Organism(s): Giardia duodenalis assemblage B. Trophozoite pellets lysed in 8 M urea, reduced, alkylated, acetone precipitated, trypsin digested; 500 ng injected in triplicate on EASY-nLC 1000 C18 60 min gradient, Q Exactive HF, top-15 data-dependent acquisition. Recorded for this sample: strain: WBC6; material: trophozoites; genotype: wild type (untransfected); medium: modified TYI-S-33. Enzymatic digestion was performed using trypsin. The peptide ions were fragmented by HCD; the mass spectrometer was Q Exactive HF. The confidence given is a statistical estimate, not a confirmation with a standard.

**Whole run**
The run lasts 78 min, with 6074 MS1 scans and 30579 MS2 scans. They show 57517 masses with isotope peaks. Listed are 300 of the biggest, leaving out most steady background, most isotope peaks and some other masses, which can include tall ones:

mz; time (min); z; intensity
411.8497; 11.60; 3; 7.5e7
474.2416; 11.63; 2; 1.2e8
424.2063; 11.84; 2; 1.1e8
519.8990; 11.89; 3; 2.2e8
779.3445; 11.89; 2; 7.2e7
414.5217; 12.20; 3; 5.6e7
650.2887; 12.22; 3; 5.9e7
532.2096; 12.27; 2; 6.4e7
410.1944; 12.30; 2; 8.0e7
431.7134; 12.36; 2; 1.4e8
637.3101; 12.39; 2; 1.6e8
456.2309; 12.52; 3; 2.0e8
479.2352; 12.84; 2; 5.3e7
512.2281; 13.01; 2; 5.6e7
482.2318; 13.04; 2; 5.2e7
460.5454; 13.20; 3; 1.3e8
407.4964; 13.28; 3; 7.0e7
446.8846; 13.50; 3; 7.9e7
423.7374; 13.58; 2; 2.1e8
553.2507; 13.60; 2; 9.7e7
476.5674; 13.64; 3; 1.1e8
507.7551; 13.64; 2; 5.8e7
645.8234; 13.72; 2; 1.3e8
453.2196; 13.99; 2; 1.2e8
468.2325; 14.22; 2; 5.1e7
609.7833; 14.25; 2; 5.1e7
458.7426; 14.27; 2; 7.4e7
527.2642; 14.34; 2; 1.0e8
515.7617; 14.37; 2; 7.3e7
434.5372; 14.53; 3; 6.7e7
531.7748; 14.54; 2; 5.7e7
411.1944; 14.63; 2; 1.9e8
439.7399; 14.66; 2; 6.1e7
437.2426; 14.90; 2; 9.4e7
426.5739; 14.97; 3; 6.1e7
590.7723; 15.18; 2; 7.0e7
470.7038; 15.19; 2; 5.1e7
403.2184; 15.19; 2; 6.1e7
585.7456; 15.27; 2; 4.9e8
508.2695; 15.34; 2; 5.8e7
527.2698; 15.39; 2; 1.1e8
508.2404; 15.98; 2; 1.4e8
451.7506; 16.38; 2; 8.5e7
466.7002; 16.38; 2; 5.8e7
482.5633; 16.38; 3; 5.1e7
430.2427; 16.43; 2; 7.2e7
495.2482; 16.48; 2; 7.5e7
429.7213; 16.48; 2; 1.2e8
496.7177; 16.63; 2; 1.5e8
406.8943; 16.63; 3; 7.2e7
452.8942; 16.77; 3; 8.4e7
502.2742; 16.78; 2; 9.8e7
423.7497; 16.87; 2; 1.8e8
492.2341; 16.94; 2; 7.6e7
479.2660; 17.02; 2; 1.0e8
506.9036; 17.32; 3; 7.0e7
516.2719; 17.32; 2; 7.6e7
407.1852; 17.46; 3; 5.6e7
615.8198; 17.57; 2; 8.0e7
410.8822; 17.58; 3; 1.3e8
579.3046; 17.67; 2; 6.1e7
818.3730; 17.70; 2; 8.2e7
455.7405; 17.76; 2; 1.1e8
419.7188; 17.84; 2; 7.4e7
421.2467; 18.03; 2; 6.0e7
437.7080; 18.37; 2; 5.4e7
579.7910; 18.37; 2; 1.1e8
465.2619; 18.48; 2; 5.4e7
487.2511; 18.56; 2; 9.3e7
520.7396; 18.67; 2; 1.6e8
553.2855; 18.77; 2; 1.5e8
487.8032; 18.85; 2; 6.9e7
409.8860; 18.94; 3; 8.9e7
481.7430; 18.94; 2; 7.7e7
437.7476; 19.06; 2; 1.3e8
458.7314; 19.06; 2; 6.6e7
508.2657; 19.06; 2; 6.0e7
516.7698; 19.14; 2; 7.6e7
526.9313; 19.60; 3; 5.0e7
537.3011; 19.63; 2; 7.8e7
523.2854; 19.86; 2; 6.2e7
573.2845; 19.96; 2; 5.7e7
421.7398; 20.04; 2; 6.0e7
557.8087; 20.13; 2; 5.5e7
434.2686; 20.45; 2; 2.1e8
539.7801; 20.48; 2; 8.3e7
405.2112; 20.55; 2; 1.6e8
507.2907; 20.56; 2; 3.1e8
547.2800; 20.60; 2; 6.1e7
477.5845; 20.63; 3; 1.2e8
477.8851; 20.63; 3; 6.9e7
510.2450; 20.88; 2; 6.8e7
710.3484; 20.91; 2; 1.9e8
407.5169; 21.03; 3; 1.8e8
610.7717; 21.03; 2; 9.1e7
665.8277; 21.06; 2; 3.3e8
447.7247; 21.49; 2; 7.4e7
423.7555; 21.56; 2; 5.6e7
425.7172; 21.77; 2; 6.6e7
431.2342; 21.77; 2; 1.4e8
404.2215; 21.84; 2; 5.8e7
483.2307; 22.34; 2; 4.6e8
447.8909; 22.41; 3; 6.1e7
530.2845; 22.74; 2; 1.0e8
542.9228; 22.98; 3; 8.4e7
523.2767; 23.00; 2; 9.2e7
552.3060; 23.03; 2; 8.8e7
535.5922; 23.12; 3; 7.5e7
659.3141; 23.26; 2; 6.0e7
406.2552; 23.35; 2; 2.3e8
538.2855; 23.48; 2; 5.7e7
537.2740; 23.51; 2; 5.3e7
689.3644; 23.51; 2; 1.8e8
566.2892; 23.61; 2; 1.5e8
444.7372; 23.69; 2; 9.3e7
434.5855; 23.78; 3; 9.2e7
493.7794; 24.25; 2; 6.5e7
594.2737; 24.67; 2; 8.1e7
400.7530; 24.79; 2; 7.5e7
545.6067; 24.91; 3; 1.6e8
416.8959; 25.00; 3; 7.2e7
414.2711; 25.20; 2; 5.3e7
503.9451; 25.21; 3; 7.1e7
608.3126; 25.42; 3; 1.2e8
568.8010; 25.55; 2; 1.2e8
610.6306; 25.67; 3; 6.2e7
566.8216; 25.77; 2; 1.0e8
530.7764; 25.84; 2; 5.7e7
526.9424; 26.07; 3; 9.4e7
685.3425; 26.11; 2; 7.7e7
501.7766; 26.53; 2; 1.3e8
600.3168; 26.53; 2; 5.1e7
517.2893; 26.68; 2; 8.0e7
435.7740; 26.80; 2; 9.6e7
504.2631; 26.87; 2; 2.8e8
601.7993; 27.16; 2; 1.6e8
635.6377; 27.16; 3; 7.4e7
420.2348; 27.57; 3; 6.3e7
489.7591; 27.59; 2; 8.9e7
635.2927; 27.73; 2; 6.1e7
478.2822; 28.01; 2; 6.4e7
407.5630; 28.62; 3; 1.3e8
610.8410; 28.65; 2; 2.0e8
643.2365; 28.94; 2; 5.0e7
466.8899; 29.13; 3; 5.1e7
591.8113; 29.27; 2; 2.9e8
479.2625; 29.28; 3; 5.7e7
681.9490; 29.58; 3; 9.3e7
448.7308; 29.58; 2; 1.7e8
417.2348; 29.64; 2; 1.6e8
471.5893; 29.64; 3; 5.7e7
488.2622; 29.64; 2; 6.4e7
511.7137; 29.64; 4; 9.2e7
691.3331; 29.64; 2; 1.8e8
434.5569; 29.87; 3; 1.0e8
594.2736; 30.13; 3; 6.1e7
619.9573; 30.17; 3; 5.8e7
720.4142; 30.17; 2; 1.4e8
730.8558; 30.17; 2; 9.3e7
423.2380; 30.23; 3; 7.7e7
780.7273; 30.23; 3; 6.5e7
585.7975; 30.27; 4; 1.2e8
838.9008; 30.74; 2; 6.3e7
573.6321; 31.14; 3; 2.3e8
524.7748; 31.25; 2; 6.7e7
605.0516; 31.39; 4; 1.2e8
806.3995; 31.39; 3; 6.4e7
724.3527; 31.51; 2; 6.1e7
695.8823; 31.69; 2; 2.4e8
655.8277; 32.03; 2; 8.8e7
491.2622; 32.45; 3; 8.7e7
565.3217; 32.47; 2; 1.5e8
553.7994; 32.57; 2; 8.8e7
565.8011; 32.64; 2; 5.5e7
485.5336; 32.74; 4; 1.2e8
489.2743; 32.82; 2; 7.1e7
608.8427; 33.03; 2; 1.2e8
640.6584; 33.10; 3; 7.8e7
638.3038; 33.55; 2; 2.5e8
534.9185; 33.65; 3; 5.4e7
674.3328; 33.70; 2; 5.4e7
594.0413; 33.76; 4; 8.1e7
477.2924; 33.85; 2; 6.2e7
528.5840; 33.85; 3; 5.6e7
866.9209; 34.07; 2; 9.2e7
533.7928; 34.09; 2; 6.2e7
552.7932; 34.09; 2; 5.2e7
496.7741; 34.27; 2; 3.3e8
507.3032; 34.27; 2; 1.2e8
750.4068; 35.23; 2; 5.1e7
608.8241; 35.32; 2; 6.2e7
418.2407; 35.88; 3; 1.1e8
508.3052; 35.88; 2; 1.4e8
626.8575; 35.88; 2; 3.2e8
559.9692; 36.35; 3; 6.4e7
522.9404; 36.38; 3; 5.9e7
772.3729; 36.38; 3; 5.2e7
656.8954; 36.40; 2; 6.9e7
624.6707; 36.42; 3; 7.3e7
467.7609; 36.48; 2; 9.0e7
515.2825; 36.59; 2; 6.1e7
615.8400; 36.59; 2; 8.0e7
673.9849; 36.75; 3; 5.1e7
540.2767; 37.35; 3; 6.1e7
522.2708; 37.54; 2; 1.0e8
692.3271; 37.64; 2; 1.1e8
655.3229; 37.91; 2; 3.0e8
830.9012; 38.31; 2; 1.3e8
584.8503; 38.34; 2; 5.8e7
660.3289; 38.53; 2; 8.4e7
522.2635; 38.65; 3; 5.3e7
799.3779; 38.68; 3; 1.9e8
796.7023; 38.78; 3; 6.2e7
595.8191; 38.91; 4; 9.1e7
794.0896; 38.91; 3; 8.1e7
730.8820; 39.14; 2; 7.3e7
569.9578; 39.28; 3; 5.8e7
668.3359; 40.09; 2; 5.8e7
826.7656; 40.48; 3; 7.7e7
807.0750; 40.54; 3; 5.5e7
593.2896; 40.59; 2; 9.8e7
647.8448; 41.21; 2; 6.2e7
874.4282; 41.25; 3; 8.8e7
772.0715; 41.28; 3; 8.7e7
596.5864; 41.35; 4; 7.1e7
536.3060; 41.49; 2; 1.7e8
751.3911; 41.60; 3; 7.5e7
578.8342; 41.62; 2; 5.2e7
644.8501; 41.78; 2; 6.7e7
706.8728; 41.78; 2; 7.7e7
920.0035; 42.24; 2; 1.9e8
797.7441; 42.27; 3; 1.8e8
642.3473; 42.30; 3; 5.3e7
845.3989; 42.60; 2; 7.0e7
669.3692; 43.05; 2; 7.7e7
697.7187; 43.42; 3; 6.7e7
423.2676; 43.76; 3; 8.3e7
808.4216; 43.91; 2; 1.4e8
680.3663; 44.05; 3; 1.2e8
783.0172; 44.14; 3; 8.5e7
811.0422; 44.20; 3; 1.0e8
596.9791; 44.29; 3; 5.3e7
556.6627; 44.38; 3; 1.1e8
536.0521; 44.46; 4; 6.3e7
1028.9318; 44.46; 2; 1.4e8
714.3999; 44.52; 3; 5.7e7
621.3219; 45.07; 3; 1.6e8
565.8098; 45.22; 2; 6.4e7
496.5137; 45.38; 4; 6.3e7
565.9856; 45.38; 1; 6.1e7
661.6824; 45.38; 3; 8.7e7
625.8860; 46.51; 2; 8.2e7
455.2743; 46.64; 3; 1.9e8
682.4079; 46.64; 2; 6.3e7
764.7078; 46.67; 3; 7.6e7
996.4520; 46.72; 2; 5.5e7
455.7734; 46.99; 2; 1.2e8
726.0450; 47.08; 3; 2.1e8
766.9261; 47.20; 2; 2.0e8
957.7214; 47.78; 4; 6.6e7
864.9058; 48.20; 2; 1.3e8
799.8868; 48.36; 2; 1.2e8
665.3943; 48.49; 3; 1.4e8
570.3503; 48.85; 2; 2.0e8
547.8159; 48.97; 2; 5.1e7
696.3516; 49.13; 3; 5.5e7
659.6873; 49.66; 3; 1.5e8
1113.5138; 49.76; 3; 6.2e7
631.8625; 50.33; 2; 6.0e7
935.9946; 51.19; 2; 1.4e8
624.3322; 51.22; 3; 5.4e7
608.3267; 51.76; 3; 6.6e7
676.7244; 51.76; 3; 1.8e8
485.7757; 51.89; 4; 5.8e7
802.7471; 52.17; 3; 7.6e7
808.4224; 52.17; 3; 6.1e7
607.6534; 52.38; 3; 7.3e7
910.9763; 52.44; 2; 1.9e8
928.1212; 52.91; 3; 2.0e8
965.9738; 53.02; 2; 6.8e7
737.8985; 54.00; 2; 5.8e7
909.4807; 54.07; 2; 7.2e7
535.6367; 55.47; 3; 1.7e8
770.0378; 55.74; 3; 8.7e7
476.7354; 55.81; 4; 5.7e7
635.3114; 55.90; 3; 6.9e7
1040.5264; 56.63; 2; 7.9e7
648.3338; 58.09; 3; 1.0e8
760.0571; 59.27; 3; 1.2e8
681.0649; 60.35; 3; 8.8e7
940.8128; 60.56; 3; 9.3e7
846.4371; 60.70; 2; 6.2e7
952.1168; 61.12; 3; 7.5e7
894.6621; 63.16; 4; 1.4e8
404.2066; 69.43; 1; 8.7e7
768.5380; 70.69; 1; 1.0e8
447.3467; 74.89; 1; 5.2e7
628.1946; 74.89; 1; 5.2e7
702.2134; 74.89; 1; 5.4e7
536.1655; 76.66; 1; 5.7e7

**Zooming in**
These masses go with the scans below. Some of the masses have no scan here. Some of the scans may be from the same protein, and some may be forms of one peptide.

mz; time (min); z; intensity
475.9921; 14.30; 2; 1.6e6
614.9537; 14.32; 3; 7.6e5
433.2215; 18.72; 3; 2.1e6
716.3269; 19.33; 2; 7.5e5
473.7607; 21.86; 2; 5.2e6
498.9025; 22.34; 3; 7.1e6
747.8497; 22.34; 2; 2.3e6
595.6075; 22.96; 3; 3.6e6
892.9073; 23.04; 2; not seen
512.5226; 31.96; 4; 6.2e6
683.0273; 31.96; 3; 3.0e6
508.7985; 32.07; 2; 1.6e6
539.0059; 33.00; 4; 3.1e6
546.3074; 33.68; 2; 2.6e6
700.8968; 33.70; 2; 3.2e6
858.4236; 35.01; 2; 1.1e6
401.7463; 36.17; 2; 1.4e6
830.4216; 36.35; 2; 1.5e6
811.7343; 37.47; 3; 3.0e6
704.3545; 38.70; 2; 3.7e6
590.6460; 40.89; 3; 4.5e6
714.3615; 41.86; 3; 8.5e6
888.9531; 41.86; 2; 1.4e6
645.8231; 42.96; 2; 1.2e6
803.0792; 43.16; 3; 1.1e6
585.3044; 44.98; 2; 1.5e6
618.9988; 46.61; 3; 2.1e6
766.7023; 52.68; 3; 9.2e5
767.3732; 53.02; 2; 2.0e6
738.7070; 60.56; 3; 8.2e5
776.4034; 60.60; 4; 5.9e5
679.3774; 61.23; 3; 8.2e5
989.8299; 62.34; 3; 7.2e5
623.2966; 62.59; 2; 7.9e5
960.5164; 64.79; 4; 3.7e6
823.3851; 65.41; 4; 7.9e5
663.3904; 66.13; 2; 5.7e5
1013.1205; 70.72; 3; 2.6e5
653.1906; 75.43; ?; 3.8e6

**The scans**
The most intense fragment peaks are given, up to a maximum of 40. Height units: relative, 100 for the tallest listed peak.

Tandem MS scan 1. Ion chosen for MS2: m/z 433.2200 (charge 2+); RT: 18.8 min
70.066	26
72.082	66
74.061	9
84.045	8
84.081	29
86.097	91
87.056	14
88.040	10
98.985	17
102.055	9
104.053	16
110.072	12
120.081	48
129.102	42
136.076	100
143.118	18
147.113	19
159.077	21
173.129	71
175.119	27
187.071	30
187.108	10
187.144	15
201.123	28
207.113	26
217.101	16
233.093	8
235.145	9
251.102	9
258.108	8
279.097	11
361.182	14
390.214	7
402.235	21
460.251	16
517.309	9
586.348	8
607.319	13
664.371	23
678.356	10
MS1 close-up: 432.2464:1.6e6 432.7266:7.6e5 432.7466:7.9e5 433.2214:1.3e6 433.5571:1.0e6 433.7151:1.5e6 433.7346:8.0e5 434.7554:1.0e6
Interpreted peaks: 175.119 y1 +R, 361.182 y3 +GE, 460.251 y4 +V, 607.319 y5 +F, 678.356 y6 +A, 187.071 b2 +DA, 258.108 b3 +A, 88.040 a1, 159.077 a2, 72.082 imm(V), 84.045 imm(E-H2O), 102.055 imm(E), 120.081 imm(F)
Sequence: DAAFVGER selected as M+1 (90%)

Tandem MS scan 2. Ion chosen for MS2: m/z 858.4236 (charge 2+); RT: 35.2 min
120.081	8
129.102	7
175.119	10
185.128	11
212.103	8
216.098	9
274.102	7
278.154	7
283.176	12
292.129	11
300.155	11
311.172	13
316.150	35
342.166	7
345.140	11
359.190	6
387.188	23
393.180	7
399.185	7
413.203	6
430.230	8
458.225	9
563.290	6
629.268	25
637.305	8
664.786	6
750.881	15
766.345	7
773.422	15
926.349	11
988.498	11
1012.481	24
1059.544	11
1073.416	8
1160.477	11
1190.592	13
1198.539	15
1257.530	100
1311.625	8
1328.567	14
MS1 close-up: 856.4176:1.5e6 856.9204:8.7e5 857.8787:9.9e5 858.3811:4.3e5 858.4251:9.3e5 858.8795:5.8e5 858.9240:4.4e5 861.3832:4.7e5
Interpreted peaks: 278.154 y2 +MK, 393.180 y3 +D, 563.290 y5 +AV, 773.422 y7 +PI, 1059.544 y10 +ASQ, 1190.592 y11 +M, 750.881 y15++, 216.098 b2 +SQ, 129.102 y1-H2O
Sequence: SQPGGVMASQPIAVDMK (99%)
Likely also present: SFGIIGEPESNPAGANR (2+), giving 175.119 y1, 292.129 b3, 1012.481 y10, 1198.539 y12, 1311.625 y13

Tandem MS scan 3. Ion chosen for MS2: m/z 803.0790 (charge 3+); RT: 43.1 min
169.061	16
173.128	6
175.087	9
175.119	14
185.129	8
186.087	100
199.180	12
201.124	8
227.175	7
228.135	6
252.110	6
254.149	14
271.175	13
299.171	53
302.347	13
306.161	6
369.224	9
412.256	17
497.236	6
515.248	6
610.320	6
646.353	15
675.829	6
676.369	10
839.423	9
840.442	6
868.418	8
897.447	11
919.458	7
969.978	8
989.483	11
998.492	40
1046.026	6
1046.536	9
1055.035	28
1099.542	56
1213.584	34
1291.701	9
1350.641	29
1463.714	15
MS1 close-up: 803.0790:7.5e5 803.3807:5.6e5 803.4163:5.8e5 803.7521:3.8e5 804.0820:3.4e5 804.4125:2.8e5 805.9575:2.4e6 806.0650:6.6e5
Interpreted peaks: 175.119 y1 +R, 676.369 y6, 839.423 y7 +Y, 1099.542 y9 +PY, 1213.584 y10 +N, 1350.641 y11 +H, 675.829 y11++, 1463.714 y12 +I, 919.458 y16++, 969.978 y17++ +T, 998.492 y18++ +G, 1055.035 y19++ +L, 186.087 b2 +AN, 299.171 b3 +I, 412.256 b4 +L, 989.483 y18-H2O++, 1046.026 y19-H2O++, 169.061 b2-NH3, 271.175 a3, 199.180 int. IL-CO, 227.175 int. IL, 228.135 int. NI, 252.110 int. HN, 1046.536 y19-H2O++ isotope
Sequence: ANILGTSTSVIHNPYYTIEASR (99%)

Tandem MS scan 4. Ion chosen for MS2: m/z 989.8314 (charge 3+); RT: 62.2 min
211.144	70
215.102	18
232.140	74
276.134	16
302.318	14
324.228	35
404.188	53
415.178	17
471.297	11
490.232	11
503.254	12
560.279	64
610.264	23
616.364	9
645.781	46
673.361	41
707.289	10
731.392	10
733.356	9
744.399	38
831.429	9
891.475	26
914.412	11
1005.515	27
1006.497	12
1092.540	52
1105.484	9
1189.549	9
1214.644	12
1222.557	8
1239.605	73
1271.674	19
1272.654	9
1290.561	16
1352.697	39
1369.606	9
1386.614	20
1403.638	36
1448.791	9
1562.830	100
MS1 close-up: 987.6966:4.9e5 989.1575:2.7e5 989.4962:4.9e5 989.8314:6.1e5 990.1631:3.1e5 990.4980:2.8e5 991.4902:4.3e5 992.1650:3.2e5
Interpreted peaks: 232.140 y2 +GR, 404.188 y4 +GD, 503.254 y5 +V, 560.279 y6 +G, 673.361 y7 +L, 744.399 y8 +A, 891.475 y9 +F, 1005.515 y10 +N, 1092.540 y11 +S, 1239.605 y12 +F, 1352.697 y13 +I, 1562.830 y15 +PI, 215.102 b2 +DV, 490.232 b4 +FQ, 733.356 b6 +KD, 1105.484 b9 +EEN, 610.264 b10++ +N, 1290.561 b11 +A, 645.781 b11++, 1403.638 b12 +L, 1386.614 b12-NH3, 1272.654 b23-H2O++, 211.144 int. LP, 276.134 int. FQ, 324.228 int. LPI, 471.297 int. PIIF
Sequence: DVFQKDEENNALPIIFSNFALGVGDGR selected as M+2 (65%); DVFQKDEENNALPILFSNFALGVGDGR selected as M+2 (30%)
The sequence fits with Ile and with Leu.

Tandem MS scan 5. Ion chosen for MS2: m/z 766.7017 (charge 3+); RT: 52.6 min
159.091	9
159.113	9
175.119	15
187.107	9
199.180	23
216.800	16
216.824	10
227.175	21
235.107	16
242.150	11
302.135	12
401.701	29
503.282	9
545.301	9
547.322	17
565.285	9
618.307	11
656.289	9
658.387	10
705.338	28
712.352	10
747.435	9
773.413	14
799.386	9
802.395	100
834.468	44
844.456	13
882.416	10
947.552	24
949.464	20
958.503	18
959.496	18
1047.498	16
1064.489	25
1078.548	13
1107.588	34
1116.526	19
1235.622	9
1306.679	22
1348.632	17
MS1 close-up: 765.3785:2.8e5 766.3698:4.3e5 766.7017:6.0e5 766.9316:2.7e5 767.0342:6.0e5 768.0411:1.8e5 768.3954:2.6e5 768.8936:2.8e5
Interpreted peaks: 503.282 y4, 618.307 y5 +D, 705.338 y6 +S, 802.395 y7 +P, 401.701 y7++, 949.464 y8 +F, 1064.489 y9 +D, 242.150 b2 +LQ, 565.285 b4 +WH, 712.352 b5 +F, 799.386 b6 +S, 1047.498 b8 +TF, 1348.632 b11 +SVD, 882.416 b7-H2O, 1116.526 b9-H2O, 159.113 int. SV-CO, 187.107 int. SV, 235.107 int. FS, 302.135 int. SVD, 656.289 int. PSDENL, 159.091 imm(W)
Sequence: LQWHFSTFSVDFPSDENLK selected as M+1 (99%)

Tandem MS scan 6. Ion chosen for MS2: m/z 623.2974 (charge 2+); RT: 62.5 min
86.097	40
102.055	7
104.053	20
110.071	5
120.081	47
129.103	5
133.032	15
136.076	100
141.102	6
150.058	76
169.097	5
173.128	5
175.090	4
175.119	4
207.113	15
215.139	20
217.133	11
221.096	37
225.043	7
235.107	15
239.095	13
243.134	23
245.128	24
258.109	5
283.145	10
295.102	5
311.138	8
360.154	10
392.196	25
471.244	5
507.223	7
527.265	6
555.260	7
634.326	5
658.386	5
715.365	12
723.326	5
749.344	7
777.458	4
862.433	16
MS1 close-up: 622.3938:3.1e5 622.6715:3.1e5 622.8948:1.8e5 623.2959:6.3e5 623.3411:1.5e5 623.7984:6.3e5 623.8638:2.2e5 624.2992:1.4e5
Interpreted peaks: 507.223 y4, 392.196 y6++ +YI, 129.103 y1-H2O, 221.096 a2, 86.097 imm(L/I), 104.053 imm(M), 136.076 imm(Y)
Sequence: TM(ox)ITYIMDNK (30%); TMITYIM(ox)DNK (15%); something else (55%)
Positional isomers that this scan does not fully resolve.

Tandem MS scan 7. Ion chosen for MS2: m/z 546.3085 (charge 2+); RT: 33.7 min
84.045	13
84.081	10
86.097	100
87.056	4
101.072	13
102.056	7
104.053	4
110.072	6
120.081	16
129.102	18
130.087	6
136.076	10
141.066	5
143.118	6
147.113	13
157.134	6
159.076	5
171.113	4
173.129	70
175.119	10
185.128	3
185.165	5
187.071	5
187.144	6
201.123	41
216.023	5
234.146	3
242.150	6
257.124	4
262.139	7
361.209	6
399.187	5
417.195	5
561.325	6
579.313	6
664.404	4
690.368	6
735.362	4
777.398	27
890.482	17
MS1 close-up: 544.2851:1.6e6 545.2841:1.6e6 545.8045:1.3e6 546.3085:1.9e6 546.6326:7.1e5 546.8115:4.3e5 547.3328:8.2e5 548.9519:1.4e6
Interpreted peaks: 147.113 y1 +K, 262.139 y2 +D, 361.209 y3 +V, 561.325 y5 +SL, 690.368 y6 +E, 777.398 y7 +S, 890.482 y8 +I, 201.123 b2 +SL, 129.102 y1-H2O, 130.087 y1-NH3, 173.129 a2, 84.045 imm(E-H2O), 84.081 imm(K-NH3), 86.097 imm(L/I), 102.056 imm(E)
Sequence: SLISESLVDK selected as M+1 (90%)

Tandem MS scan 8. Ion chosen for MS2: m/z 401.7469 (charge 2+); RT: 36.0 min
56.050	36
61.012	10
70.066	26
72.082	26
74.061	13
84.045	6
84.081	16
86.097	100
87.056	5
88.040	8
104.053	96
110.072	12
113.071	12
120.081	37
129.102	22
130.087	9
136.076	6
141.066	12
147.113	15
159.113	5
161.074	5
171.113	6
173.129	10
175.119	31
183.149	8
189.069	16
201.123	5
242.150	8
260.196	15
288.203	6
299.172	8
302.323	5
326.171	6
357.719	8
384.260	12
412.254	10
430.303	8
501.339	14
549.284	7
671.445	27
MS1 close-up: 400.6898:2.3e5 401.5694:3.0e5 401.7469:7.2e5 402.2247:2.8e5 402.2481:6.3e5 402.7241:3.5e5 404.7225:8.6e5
Interpreted peaks: 147.113 y1 +K, 260.196 y2 +I, 430.303 y4 +GI, 501.339 y5 +A, 671.445 y7 +GL, 189.069 b2 +MG, 129.102 y1-H2O, 130.087 y1-NH3, 161.074 a2, 171.113 int. GL, 242.150 int. GLA, 299.172 int. GLAG, 84.081 imm(K-NH3), 86.097 imm(L/I), 104.053 imm(M)
Sequence: MGLAGIIK (99%)

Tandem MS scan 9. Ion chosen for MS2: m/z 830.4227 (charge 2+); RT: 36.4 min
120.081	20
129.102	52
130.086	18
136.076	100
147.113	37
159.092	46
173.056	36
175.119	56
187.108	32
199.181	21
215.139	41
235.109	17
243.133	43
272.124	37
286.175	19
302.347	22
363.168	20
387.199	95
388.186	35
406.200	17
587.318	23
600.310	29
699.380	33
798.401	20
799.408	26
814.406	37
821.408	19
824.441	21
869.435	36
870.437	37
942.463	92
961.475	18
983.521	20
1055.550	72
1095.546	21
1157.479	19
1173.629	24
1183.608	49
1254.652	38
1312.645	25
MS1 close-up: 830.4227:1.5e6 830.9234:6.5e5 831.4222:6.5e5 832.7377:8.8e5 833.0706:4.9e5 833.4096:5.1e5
Interpreted peaks: 175.119 y1 +R, 387.199 y3 +PD, 600.310 y5 +NV, 699.380 y6 +V, 814.406 y7 +D, 942.463 y8 +Q, 1055.550 y9 +I, 1183.608 y10 +Q, 1254.652 y11 +A, 243.133 b2 +EL, 406.200 b3 +Y, 388.186 b3-H2O, 215.139 a2, 235.109 int. YA, 363.168 int. YAQ, 136.076 imm(Y)
Sequence: ELYAQIQDVNVPDR (99%)

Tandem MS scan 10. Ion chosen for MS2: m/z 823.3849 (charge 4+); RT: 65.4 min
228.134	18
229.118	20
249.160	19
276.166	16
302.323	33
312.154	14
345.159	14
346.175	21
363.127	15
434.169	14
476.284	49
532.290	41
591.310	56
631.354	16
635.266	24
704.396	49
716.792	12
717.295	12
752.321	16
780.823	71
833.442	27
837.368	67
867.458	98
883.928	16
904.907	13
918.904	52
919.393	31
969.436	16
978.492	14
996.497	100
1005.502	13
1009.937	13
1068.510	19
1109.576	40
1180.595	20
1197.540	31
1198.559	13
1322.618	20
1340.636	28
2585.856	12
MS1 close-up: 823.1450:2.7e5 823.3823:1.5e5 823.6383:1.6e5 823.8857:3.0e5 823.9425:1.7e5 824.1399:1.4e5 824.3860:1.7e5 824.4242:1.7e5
Interpreted peaks: 276.166 y2 +TR, 476.284 y4 +SL, 591.310 y5 +D, 704.396 y6 +I, 867.458 y7 +Y, 996.497 y8 +E, 1109.576 y9 +I, 1340.636 y11 +C(cam)A, 635.266 b14++, 716.792 b15++ +Y, 752.321 b16++ +A, 780.823 b17++ +G, 837.368 b18++ +L, 918.904 b19++ +Y, 978.492 y8-H2O, 1322.618 y11-H2O, 229.118 int. ID, 345.159 int. LC(cam)A, 717.295 b15++ isotope
Sequence: ASGGASGHHESGAYYAGLYLC(cam)AIEYIDSLTR selected as M+1 (90%)

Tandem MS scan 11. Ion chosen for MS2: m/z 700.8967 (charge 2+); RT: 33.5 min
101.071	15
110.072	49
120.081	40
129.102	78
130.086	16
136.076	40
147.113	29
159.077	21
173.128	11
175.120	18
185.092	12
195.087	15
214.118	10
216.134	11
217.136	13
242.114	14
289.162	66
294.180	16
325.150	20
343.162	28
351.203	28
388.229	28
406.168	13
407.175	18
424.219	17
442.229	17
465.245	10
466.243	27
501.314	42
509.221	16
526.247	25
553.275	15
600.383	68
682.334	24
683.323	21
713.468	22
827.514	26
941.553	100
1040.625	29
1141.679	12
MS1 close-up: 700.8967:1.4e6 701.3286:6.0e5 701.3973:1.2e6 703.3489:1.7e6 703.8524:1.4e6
Interpreted peaks: 175.120 y1 +R, 289.162 y3 +GG, 388.229 y4 +V, 501.314 y5 +L, 600.383 y6 +V, 713.468 y7 +I, 827.514 y8 +N, 941.553 y9 +N, 1040.625 y10 +V, 1141.679 y11 +T, 159.077 b2 +TG, 242.114 b3-H2O, 343.162 b4-H2O, 442.229 b5-H2O, 214.118 int. VN
Sequence: TGTTVNNIVLVGGR (99%)

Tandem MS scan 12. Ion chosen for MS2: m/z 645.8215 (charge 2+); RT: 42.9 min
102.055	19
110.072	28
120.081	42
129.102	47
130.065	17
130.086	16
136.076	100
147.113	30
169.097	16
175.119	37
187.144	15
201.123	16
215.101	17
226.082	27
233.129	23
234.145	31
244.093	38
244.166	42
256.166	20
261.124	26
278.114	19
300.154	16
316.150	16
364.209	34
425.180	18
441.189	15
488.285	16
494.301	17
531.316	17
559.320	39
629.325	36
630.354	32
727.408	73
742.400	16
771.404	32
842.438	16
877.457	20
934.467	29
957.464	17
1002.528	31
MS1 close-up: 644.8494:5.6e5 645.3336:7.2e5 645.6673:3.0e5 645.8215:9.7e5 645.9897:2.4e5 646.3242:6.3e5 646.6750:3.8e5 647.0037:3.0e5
Interpreted peaks: 147.113 y1 +K, 234.145 y2 +S, 494.301 y4 +FI, 771.404 y6 +NY, 934.467 y7 +Y, 244.093 b2 +EN, 129.102 y1-H2O, 130.086 y1-NH3, 226.082 b2-H2O, 102.055 a1, 425.180 int. NYF, 120.081 imm(F), 136.076 imm(Y)
Sequence: ENLYNYFISK (99%)

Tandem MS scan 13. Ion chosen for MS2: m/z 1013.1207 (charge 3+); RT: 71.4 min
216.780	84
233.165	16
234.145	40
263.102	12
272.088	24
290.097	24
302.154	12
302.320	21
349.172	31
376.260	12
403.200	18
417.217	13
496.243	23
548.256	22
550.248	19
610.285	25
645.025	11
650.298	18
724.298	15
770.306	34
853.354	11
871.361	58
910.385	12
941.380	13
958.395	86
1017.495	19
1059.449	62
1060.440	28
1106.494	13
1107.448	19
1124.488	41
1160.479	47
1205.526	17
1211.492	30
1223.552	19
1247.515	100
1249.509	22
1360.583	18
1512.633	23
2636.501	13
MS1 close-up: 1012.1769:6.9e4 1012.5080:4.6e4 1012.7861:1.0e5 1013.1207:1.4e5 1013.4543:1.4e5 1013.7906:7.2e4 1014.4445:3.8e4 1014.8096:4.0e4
Interpreted peaks: no assignments
Sequence: no confident match

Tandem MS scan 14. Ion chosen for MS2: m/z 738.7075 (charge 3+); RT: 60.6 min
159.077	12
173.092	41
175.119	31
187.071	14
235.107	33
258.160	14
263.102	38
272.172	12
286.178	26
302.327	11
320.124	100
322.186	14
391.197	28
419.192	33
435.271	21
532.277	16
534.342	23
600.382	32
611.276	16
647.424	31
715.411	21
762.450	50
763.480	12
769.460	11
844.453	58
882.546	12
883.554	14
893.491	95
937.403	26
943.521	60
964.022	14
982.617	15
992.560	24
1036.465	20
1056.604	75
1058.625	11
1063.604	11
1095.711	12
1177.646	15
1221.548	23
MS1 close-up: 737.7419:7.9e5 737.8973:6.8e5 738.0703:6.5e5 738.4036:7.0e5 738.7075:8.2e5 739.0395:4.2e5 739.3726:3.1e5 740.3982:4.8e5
Interpreted peaks: 175.119 y1 +R, 322.186 y2 +F, 435.271 y3 +L, 534.342 y4 +V, 647.424 y5 +L, 762.450 y6 +D, 893.491 y7 +M, 992.560 y8 +V, 1063.604 y9 +A, 1177.646 y10 +N, 187.071 b2 +DA, 937.403 b8, 1036.465 b9 +V, 1221.548 b11 +NA, 611.276 b11++, 159.077 a2
Sequence: DALEQHNEVNAVMDLVLFR selected as M+1 (99%)

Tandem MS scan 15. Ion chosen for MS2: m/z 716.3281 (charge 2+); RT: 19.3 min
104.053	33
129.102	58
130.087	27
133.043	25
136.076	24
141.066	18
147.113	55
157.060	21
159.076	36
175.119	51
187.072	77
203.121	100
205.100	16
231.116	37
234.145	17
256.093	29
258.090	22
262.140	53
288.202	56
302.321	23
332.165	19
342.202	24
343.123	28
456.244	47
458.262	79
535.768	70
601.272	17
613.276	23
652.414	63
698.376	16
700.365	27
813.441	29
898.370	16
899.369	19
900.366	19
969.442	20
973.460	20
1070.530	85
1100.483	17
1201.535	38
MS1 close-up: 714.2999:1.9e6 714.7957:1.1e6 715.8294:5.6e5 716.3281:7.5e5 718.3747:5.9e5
Interpreted peaks: 147.113 y1 +K, 234.145 y2 +S, 969.442 y8, 1100.483 y9 +M, 1201.535 y10 +T, 601.272 y10++, 231.116 b2 +MV, 332.165 b3 +T, 129.102 y1-H2O, 130.087 y1-NH3, 203.121 a2, 104.053 imm(M), 136.076 imm(Y)
Sequence: MVTMEDKEAYSK (90%)

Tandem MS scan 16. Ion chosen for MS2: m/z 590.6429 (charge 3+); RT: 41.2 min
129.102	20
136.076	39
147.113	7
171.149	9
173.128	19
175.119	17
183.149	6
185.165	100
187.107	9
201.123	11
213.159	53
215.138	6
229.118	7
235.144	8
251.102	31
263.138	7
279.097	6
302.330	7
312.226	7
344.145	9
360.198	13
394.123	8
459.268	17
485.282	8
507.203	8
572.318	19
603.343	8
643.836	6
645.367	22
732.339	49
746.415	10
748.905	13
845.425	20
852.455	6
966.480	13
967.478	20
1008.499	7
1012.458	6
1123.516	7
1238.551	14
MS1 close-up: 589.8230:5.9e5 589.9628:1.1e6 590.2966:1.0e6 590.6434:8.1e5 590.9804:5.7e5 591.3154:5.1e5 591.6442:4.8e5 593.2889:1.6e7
Interpreted peaks: 175.119 y1 +R, 360.198 y3 +GQ, 459.268 y4 +V, 645.367 y6 +SV, 746.415 y14++, 279.097 b2 +DY, 251.102 a2, 136.076 imm(Y)
Sequence: DYPLTHGDIISVVGQR (90%)

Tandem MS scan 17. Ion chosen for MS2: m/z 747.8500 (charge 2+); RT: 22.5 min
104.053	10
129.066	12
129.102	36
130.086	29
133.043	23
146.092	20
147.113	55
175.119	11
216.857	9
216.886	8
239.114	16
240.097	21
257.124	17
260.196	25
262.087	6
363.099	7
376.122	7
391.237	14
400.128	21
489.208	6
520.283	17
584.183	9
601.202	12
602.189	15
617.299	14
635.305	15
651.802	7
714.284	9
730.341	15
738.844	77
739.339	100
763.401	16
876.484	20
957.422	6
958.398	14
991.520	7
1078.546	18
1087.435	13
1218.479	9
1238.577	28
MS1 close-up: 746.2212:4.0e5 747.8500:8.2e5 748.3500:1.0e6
Interpreted peaks: 147.113 y1 +K, 260.196 y2 +I, 391.237 y3 +M, 520.283 y4 +E, 635.305 y5 +D, 763.401 y6 +K, 876.484 y7 +L, 991.520 y8 +D, 1078.546 y9 +S, 1238.577 y10 +C(cam), 257.124 b2 +QQ, 129.102 y1-H2O, 130.086 y1-NH3, 617.299 y5-H2O, 239.114 b2-H2O, 240.097 b2-NH3, 400.128 b3-NH3, 601.202 b5-H2O, 602.189 b5-NH3, 714.284 b6-H2O, 958.398 b8-NH3, 1087.435 b9-NH3, 1218.479 b10-NH3, 738.844 prec-H2O++, 739.339 prec-NH3++, 363.099 int. C(cam)SD, 104.053 imm(M), 133.043 imm(C(cam))
Sequence: QQC(cam)SDLKDEMIK (99%)

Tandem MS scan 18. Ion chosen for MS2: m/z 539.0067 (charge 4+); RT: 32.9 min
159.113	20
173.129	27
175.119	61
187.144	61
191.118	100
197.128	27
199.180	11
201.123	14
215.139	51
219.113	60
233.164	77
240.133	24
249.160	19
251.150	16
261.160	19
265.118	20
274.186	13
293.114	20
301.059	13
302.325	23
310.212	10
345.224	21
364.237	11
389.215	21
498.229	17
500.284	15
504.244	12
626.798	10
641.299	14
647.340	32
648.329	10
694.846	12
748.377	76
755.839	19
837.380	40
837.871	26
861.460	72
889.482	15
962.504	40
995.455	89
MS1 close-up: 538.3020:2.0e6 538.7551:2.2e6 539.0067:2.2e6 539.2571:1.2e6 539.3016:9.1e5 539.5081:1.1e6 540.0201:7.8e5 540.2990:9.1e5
Interpreted peaks: 175.119 y1 +R, 389.215 y3 +VD, 504.244 y4 +D, 641.299 y5 +H, 995.455 y8 +PQE, 498.229 y8++, 626.798 y10++ +EK, 755.839 y12++ +EE, 837.380 y13++ +Y, 219.113 b2 +FA, 191.118 a2
Sequence: FAFIYEEEKPQEHDVDR selected as M+1 (99%)

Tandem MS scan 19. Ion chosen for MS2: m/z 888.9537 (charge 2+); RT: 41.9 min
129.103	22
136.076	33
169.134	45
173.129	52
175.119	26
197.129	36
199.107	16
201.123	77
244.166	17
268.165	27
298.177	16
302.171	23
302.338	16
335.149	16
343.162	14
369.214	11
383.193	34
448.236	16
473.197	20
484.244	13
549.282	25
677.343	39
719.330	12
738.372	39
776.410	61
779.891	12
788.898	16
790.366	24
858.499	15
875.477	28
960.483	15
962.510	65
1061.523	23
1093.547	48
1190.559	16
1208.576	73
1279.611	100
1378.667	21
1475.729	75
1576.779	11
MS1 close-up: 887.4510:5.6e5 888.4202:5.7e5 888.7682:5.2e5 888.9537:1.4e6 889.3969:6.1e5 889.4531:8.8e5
Interpreted peaks: 175.119 y1 +R, 335.149 y2 +C(cam), 448.236 y3 +I, 549.282 y4 +T, 677.343 y5 +Q, 776.410 y6 +V, 875.477 y7 +V, 962.510 y8 +S, 1093.547 y9 +M, 1208.576 y10 +D, 1279.611 y11 +A, 1378.667 y12 +V, 1475.729 y13 +P, 738.372 y13++, 1576.779 y14 +T, 788.898 y14++, 201.123 b2 +TV, 302.171 b3 +T, 1190.559 y10-H2O, 779.891 y14-H2O++, 173.129 a2, 169.134 int. PV-CO, 197.129 int. PV, 199.107 int. TP, 268.165 int. PVA, 298.177 int. VTP, 369.214 int. TPVA, 383.193 int. PVAD
Sequence: TVTPVADMSVVQTIC(cam)R (99%)

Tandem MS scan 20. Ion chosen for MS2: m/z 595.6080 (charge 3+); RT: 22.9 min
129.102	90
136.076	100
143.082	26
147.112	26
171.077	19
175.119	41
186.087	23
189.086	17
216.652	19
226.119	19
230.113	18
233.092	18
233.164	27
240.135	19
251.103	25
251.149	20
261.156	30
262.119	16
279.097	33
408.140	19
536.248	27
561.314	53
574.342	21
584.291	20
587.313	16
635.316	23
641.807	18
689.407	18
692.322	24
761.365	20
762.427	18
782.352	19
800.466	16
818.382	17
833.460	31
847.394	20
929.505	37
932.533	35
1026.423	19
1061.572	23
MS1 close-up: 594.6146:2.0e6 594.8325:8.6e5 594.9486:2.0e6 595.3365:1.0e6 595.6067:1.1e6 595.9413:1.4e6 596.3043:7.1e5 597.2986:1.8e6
Interpreted peaks: 175.119 y1 +R, 561.314 y5, 689.407 y6 +K, 584.291 y10++, 641.807 y11++ +D, 189.086 a2, 240.135 int. PAA, 408.140 int. EYD, 136.076 imm(Y)
Sequence: ESANTDAEYDKPAAFR (90%)

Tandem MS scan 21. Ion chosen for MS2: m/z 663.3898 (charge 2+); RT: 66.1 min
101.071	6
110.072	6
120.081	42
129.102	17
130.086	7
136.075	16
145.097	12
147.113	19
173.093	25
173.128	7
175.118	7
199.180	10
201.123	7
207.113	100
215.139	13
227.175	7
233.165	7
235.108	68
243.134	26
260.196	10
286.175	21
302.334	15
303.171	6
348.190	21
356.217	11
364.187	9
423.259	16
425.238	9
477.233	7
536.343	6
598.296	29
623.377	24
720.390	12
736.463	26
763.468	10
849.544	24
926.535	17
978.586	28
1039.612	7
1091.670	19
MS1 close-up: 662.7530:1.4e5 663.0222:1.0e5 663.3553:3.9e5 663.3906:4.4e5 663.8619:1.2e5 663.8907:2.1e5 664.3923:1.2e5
Interpreted peaks: 147.113 y1 +K, 260.196 y2 +I, 423.259 y3 +Y, 536.343 y4 +L, 623.377 y5 +S, 736.463 y6 +I, 849.544 y7 +L, 978.586 y8 +E, 1091.670 y9 +L, 235.108 b2 +SF, 348.190 b3 +L, 477.233 b4 +E, 129.102 y1-H2O, 130.086 y1-NH3, 207.113 a2, 173.128 int. IS-CO, 199.180 int. LI-CO, 201.123 int. IS, 215.139 int. LE-CO, 227.175 int. LI, 243.134 int. LE, 356.217 int. LEL, 364.187 int. SLY, 120.081 imm(F), 136.075 imm(Y)
Sequence: SFLELISLYIK (99%)

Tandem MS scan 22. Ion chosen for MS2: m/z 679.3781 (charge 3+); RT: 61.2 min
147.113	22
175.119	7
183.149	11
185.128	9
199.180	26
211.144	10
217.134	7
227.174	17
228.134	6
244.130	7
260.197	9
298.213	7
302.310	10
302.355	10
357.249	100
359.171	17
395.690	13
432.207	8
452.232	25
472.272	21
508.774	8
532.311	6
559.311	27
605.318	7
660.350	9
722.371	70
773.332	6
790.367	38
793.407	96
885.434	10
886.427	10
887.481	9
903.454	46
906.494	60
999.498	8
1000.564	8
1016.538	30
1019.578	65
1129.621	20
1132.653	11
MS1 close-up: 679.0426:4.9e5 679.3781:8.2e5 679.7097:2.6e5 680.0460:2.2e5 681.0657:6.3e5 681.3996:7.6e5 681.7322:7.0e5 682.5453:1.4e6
Interpreted peaks: 147.113 y1 +K, 260.197 y2 +L, 357.249 y3 +P, 472.272 y4 +D, 559.311 y5 +S, 722.371 y6 +Y, 793.407 y7 +A, 906.494 y8 +L, 1019.578 y9 +L, 1132.653 y10 +I, 244.130 b2 +DK, 432.207 b4 +ST, 790.367 b7 +PFN, 395.690 b7++, 903.454 b8 +L, 452.232 b8++, 1016.538 b9 +I, 508.774 b9++, 1129.621 b10 +L, 887.481 y16-H2O++, 885.434 b8-H2O, 886.427 b8-NH3, 183.149 int. PL-CO, 185.128 int. LA, 199.180 int. LI-CO, 211.144 int. PL, 227.174 int. LI, 228.134 int. NL, 298.213 int. LLA, 359.171 int. PFN
Sequence: DKSTPFNLILLAYSDPLK selected as M+1 (99%)

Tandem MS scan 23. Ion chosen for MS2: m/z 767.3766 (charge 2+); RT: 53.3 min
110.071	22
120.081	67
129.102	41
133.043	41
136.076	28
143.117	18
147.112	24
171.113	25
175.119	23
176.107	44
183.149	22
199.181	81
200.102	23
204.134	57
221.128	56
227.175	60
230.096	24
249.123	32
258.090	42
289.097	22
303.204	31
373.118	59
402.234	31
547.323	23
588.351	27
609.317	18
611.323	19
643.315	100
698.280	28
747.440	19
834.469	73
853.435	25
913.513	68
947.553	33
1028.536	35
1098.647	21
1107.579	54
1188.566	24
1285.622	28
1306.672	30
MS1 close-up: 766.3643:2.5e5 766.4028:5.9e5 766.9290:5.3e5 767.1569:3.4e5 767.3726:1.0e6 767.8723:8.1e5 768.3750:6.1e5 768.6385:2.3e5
Interpreted peaks: 147.112 y1 +K, 204.134 y2 +G, 303.204 y3 +V, 588.351 y5 +WV, 913.513 y8 +PLD, 1028.536 y9 +D, 1188.566 y10 +C(cam), 1285.622 y11 +P, 643.315 y11++, 249.123 b2 +FT, 129.102 y1-H2O, 221.128 a2, 373.118 int. PC(cam)D, 611.323 int. PLDWV, 698.280 int. PC(cam)DPLD, 120.081 imm(F), 133.043 imm(C(cam))
Sequence: FTPC(cam)DPLDWVVGK (99%)

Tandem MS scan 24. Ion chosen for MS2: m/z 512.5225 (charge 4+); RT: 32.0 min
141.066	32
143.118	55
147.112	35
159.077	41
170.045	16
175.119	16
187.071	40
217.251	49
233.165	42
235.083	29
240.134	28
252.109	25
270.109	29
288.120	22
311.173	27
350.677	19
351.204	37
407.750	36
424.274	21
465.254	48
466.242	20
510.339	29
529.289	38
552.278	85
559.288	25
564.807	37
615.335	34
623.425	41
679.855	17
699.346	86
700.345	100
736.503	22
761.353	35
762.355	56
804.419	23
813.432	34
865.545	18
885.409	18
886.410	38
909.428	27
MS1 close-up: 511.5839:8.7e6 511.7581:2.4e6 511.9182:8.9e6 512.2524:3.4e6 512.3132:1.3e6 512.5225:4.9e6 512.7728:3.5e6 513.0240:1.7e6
Interpreted peaks: 175.119 y1 +R, 351.204 y5++, 407.750 y6++ +L, 465.254 y7++ +D, 529.289 y8++ +Q, 564.807 y9++ +A, 615.335 y10++ +T, 679.855 y11++ +E, 813.432 y14++ +PGL, 804.419 y14-H2O++, 143.118 a2
Sequence: GINHPGLETAQDLEQIRR (99%)

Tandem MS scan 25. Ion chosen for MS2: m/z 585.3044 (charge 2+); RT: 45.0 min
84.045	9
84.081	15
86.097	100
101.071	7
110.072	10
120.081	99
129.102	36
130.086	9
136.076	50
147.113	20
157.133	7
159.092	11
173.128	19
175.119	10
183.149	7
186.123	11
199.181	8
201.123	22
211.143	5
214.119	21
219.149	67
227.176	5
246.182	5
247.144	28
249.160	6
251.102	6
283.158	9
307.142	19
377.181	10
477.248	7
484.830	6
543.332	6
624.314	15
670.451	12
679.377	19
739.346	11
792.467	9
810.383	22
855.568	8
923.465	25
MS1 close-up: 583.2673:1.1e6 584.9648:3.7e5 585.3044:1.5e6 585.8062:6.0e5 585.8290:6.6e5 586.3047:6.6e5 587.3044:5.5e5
Interpreted peaks: 147.113 y1 +K, 307.142 y2 +C(cam), 477.248 y4 +GL, 624.314 y5 +F, 739.346 y6 +D, 810.383 y7 +A, 923.465 y8 +I, 247.144 b2 +FV, 129.102 y1-H2O, 130.086 y1-NH3, 219.149 a2, 84.081 imm(K-NH3), 86.097 imm(L/I), 120.081 imm(F)
Sequence: FVIADFGLC(cam)K (99%)

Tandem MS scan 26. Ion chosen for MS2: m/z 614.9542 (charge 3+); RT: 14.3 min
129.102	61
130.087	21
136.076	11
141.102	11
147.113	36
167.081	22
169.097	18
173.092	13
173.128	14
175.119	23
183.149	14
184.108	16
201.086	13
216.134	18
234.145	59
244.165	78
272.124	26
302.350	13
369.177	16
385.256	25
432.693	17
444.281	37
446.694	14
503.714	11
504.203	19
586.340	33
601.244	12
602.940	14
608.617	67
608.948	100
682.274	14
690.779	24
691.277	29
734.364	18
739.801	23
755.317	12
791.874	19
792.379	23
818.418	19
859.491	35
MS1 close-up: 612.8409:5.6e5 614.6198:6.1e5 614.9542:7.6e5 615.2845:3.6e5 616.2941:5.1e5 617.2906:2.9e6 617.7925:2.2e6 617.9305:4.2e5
Interpreted peaks: 147.113 y1 +K, 234.145 y2 +S, 444.281 y4 +PI, 818.418 y8, 734.364 y14++, 791.874 y15++ +D, 129.102 y1-H2O, 130.087 y1-NH3, 216.134 y2-H2O, 601.244 b5-NH3, 755.317 b7-NH3, 446.694 b8-NH3++, 503.714 b9-H2O++, 504.203 b9-NH3++, 690.779 b13-H2O++, 691.277 b13-NH3++, 739.801 b14-NH3++, 608.617 prec-H2O+++, 608.948 prec-NH3+++, 792.379 y15++ isotope
Sequence: QMDSRPGHDSASEPISK selected as M+1 (90%)

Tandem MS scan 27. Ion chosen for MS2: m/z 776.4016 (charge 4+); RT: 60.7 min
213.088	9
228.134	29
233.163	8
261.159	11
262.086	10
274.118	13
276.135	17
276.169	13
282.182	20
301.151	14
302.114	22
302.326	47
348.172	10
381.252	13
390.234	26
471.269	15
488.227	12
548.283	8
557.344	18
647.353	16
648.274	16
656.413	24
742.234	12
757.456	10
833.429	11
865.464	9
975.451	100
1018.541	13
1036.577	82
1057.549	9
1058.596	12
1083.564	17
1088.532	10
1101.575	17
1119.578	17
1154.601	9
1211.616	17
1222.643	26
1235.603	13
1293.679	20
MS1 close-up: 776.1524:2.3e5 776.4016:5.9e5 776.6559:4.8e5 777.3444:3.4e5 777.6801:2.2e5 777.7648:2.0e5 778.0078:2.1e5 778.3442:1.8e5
Interpreted peaks: 390.234 y4, 1036.577 y10, 1222.643 y11 +W, 1293.679 y12 +A, 647.353 y12++, 276.169 b2 +KF, 557.344 b5 +PAL, 656.413 b6 +V, 757.456 b7 +T, 1018.541 b9 +C(cam)T, 1119.578 b10 +T, 1101.575 b10-H2O, 282.182 int. PAL, 381.252 int. PALV, 548.283 int. PHEAL
Sequence: KFPALVTC(cam)TTIDWFQAWPHEALVSVGK selected as M+1 (80%); KFPALVTC(cam)TTIDWFQ(deam)AWPHEALVSVGK (5%)
A deamidated peptide is hard to tell from a heavier isotope of the unmodified one.

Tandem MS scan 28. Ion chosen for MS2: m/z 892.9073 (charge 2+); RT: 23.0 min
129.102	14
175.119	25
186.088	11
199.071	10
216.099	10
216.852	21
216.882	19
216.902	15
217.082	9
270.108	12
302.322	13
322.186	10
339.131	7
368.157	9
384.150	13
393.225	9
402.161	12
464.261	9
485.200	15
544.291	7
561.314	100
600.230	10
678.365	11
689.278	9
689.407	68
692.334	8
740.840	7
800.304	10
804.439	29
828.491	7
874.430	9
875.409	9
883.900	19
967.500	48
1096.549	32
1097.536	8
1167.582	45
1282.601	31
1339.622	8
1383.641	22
The same neutral mass as scan 20, at another charge and at about the same time. Recurring here: scan 20's y1, y5 and y6.
Interpreted peaks: 175.119 y1 +R, 322.186 y2 +F, 393.225 y3 +A, 464.261 y4 +A, 561.314 y5 +P, 689.407 y6 +K, 804.439 y7 +D, 967.500 y8 +Y, 1096.549 y9 +E, 1167.582 y10 +A, 1282.601 y11 +D, 1383.641 y12 +T, 692.334 y12++, 217.082 b2 +ES, 402.161 b4 +AN, 689.278 b7 +TDA, 544.291 y5-NH3, 740.840 y13-NH3++, 199.071 b2-H2O, 270.108 b3-H2O, 384.150 b4-H2O, 485.200 b5-H2O, 600.230 b6-H2O, 800.304 b8-H2O, 883.900 prec-H2O++, 186.088 int. AN, 216.099 int. NT
Sequence: ESANTDAEYDKPAAFR (99%)

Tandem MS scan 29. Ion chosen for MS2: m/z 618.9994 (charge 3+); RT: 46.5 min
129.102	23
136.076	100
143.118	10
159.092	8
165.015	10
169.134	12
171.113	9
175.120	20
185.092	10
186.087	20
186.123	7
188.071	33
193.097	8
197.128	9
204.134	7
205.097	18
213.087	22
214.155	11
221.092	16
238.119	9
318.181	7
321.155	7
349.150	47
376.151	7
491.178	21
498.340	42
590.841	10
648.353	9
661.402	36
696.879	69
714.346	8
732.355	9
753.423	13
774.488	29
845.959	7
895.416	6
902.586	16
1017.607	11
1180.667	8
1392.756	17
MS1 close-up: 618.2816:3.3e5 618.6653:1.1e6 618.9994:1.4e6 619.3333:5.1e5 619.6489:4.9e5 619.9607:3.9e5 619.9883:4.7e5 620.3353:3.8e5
Interpreted peaks: 175.120 y1 +R, 498.340 y4 +PLL, 661.402 y5 +Y, 774.488 y6 +L, 902.586 y7 +K, 1017.607 y8 +D, 1180.667 y9 +Y, 590.841 y9++, 648.353 y10++ +D, 1392.756 y11 +P, 696.879 y11++, 753.423 y12++ +I, 845.959 y14++ +GQ, 221.092 b2 +YG, 349.150 b3 +Q, 193.097 a2, 321.155 a3, 185.092 int. PD-CO, 186.087 int. GQ, 213.087 int. PD, 376.151 int. PDY, 491.178 int. PDYD, 732.355 int. PDYDKL, 136.076 imm(Y)
Sequence: YGQIPDYDKLYPLLR selected as M+1 (99%)

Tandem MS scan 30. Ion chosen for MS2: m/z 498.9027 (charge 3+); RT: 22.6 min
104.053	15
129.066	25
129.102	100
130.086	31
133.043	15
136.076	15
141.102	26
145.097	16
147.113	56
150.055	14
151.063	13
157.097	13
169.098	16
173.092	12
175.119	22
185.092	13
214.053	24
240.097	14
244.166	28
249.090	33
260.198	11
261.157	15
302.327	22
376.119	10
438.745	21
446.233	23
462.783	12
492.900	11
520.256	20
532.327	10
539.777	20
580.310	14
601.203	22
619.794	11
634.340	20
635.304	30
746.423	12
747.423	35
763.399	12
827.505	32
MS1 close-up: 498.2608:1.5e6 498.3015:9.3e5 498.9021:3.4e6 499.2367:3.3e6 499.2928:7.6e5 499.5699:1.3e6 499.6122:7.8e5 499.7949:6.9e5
Same neutral mass as scan 17, at another charge and at about the same time. Recurring here: scan 17's y1, y2, y5 and y6.
Interpreted peaks: 147.113 y1 +K, 260.198 y2 +I, 635.304 y5 +DEM, 763.399 y6 +K, 438.745 y7++ +L, 539.777 y9++ +SD, 619.794 y10++ +C(cam), 129.102 y1-H2O, 130.086 y1-NH3, 240.097 b2-NH3, 601.203 b5-H2O, 492.900 prec-H2O+++, 376.119 int. DEM, 104.053 imm(M), 133.043 imm(C(cam))
Sequence: QQC(cam)SDLKDEMIK (99%)

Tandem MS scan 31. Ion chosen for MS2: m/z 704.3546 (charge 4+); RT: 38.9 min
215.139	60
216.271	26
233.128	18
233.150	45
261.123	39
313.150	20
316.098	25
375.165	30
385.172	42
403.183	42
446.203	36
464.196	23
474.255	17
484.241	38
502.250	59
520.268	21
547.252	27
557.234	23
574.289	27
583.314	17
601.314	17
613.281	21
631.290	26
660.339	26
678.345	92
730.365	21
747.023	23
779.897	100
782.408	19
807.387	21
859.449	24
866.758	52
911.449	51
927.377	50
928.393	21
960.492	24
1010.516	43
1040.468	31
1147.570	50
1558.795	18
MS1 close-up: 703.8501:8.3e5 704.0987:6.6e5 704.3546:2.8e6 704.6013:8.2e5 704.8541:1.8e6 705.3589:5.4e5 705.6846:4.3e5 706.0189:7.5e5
Interpreted peaks: 782.408 y6, 911.449 y7 +E, 1010.516 y8 +V, 1147.570 y9 +H, 574.289 y9++, 1558.795 y13, 779.897 y13++, 520.268 y13+++, 747.023 y19+++, 866.758 y22+++ +PYV, 215.139 b2 +LT, 313.150 int. PSQ
Sequence: LTPYVHDDEALPSQVHVETIETYR selected as M+2 (90%)

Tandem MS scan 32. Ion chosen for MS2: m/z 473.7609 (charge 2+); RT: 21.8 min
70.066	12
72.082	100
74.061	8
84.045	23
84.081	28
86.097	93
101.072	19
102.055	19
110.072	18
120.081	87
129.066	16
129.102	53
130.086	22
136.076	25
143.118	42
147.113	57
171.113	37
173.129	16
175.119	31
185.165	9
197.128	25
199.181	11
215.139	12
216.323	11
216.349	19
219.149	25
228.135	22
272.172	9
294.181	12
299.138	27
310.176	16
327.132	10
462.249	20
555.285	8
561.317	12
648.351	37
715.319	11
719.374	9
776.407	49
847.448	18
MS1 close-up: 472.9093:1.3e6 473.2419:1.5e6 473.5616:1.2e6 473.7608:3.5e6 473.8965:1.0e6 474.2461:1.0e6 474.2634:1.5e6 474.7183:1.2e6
Interpreted peaks: 175.119 y1 +R, 462.249 y4 +VMG, 561.317 y5 +V, 648.351 y6 +S, 776.407 y8 +GA, 847.448 y9 +A, 171.113 b2 +VA, 228.135 b3 +G, 143.118 a2, 72.082 imm(V)
Sequence: VAGASVVMGR (99%)

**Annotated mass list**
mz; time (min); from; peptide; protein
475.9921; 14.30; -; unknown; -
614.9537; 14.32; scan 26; QMDSRPGHDSASEPISK selected as M+1; -
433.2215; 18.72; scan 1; DAAFVGER selected as M+1; Dynein heavy chain (A0A132NSU9)
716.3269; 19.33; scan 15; MVTMEDKEAYSK; Dynein heavy chain (A0A132NSU9)
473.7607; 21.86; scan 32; VAGASVVMGR; FHA domain family protein (A0A132P0P4)
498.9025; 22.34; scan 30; QQC(cam)SDLKDEMIK; -
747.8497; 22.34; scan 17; QQC(cam)SDLKDEMIK; -
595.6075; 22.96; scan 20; ESANTDAEYDKPAAFR; FHA domain family protein (A0A132P0P4)
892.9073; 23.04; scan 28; ESANTDAEYDKPAAFR; FHA domain family protein (A0A132P0P4)
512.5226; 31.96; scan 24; GINHPGLETAQDLEQIRR; -
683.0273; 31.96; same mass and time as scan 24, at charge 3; GINHPGLETAQDLEQIRR; -
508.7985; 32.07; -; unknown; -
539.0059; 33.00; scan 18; FAFIYEEEKPQEHDVDR selected as M+1; FHA domain family protein (A0A132P0P4)
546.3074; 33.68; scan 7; SLISESLVDK selected as M+1; -
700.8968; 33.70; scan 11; TGTTVNNIVLVGGR; FHA domain family protein (A0A132P0P4)
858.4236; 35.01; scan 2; SQPGGVMASQPIAVDMK; Dynein heavy chain (A0A132NSU9)
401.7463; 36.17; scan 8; MGLAGIIK; -
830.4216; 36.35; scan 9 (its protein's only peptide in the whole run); ELYAQIQDVNVPDR; Uncharacterized protein (A0A132NZP0) (rests on one peptide)
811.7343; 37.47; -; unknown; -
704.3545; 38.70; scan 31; LTPYVHDDEALPSQVHVETIETYR selected as M+2; Dynein heavy chain (A0A132NSU9)
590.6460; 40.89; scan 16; DYPLTHGDIISVVGQR; FHA domain family protein (A0A132P0P4)
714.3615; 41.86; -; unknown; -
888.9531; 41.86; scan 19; TVTPVADMSVVQTIC(cam)R; Dynein heavy chain (A0A132NSU9)
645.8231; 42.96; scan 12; ENLYNYFISK; Dynein heavy chain (A0A132NSU9)
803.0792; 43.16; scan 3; ANILGTSTSVIHNPYYTIEASR; -
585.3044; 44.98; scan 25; FVIADFGLC(cam)K; -
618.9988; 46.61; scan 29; YGQIPDYDKLYPLLR selected as M+1; Dynein heavy chain (A0A132NSU9)
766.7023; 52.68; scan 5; LQWHFSTFSVDFPSDENLK selected as M+1; Dynein heavy chain (A0A132NSU9)
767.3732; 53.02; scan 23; FTPC(cam)DPLDWVVGK; -
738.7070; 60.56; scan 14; DALEQHNEVNAVMDLVLFR selected as M+1; Dynein heavy chain (A0A132NSU9)
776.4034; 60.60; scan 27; KFPALVTC(cam)TTIDWFQAWPHEALVSVGK selected as M+1 (uncertain); Dynein heavy chain (A0A132NSU9)
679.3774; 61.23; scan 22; DKSTPFNLILLAYSDPLK selected as M+1; -
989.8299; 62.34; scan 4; DVFQKDEENNALPIIFSNFALGVGDGR selected as M+2 (I or L uncertain); Dynein heavy chain (A0A132NSU9)
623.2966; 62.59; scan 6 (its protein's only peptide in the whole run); TM(ox)ITYIMDNK (only a guess); Bromo domain-containing protein (A0A132NMU6), if the peptide is right (rests on one peptide)
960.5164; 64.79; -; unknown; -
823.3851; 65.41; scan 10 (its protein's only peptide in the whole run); ASGGASGHHESGAYYAGLYLC(cam)AIEYIDSLTR selected as M+1; Bromo domain-containing protein (A0A132NMU6) (rests on one peptide)
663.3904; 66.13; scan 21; SFLELISLYIK; Dynein heavy chain (A0A132NSU9)
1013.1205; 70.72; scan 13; unknown; -
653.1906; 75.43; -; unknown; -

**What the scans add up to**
- Scans 1, 2, 4, 5, 12, 14, 15, 19, 21, 27, 29 and 31: 12 peptides of Dynein heavy chain (QR46_2868, A0A132NSU9). These scans cover residues 286-301, 421-444, 591-609, 706-717, 748-825, 957-966, 990-1016, 1064-1074 and 1135-1142 of its 1379 residues.
- Scans 11, 16, 18, 20, 28 and 32: 5 peptides of FHA domain family protein (QR46_0401, A0A132P0P4). These scans cover residues 29-44, 86-132 and 224-233 of its 433 residues.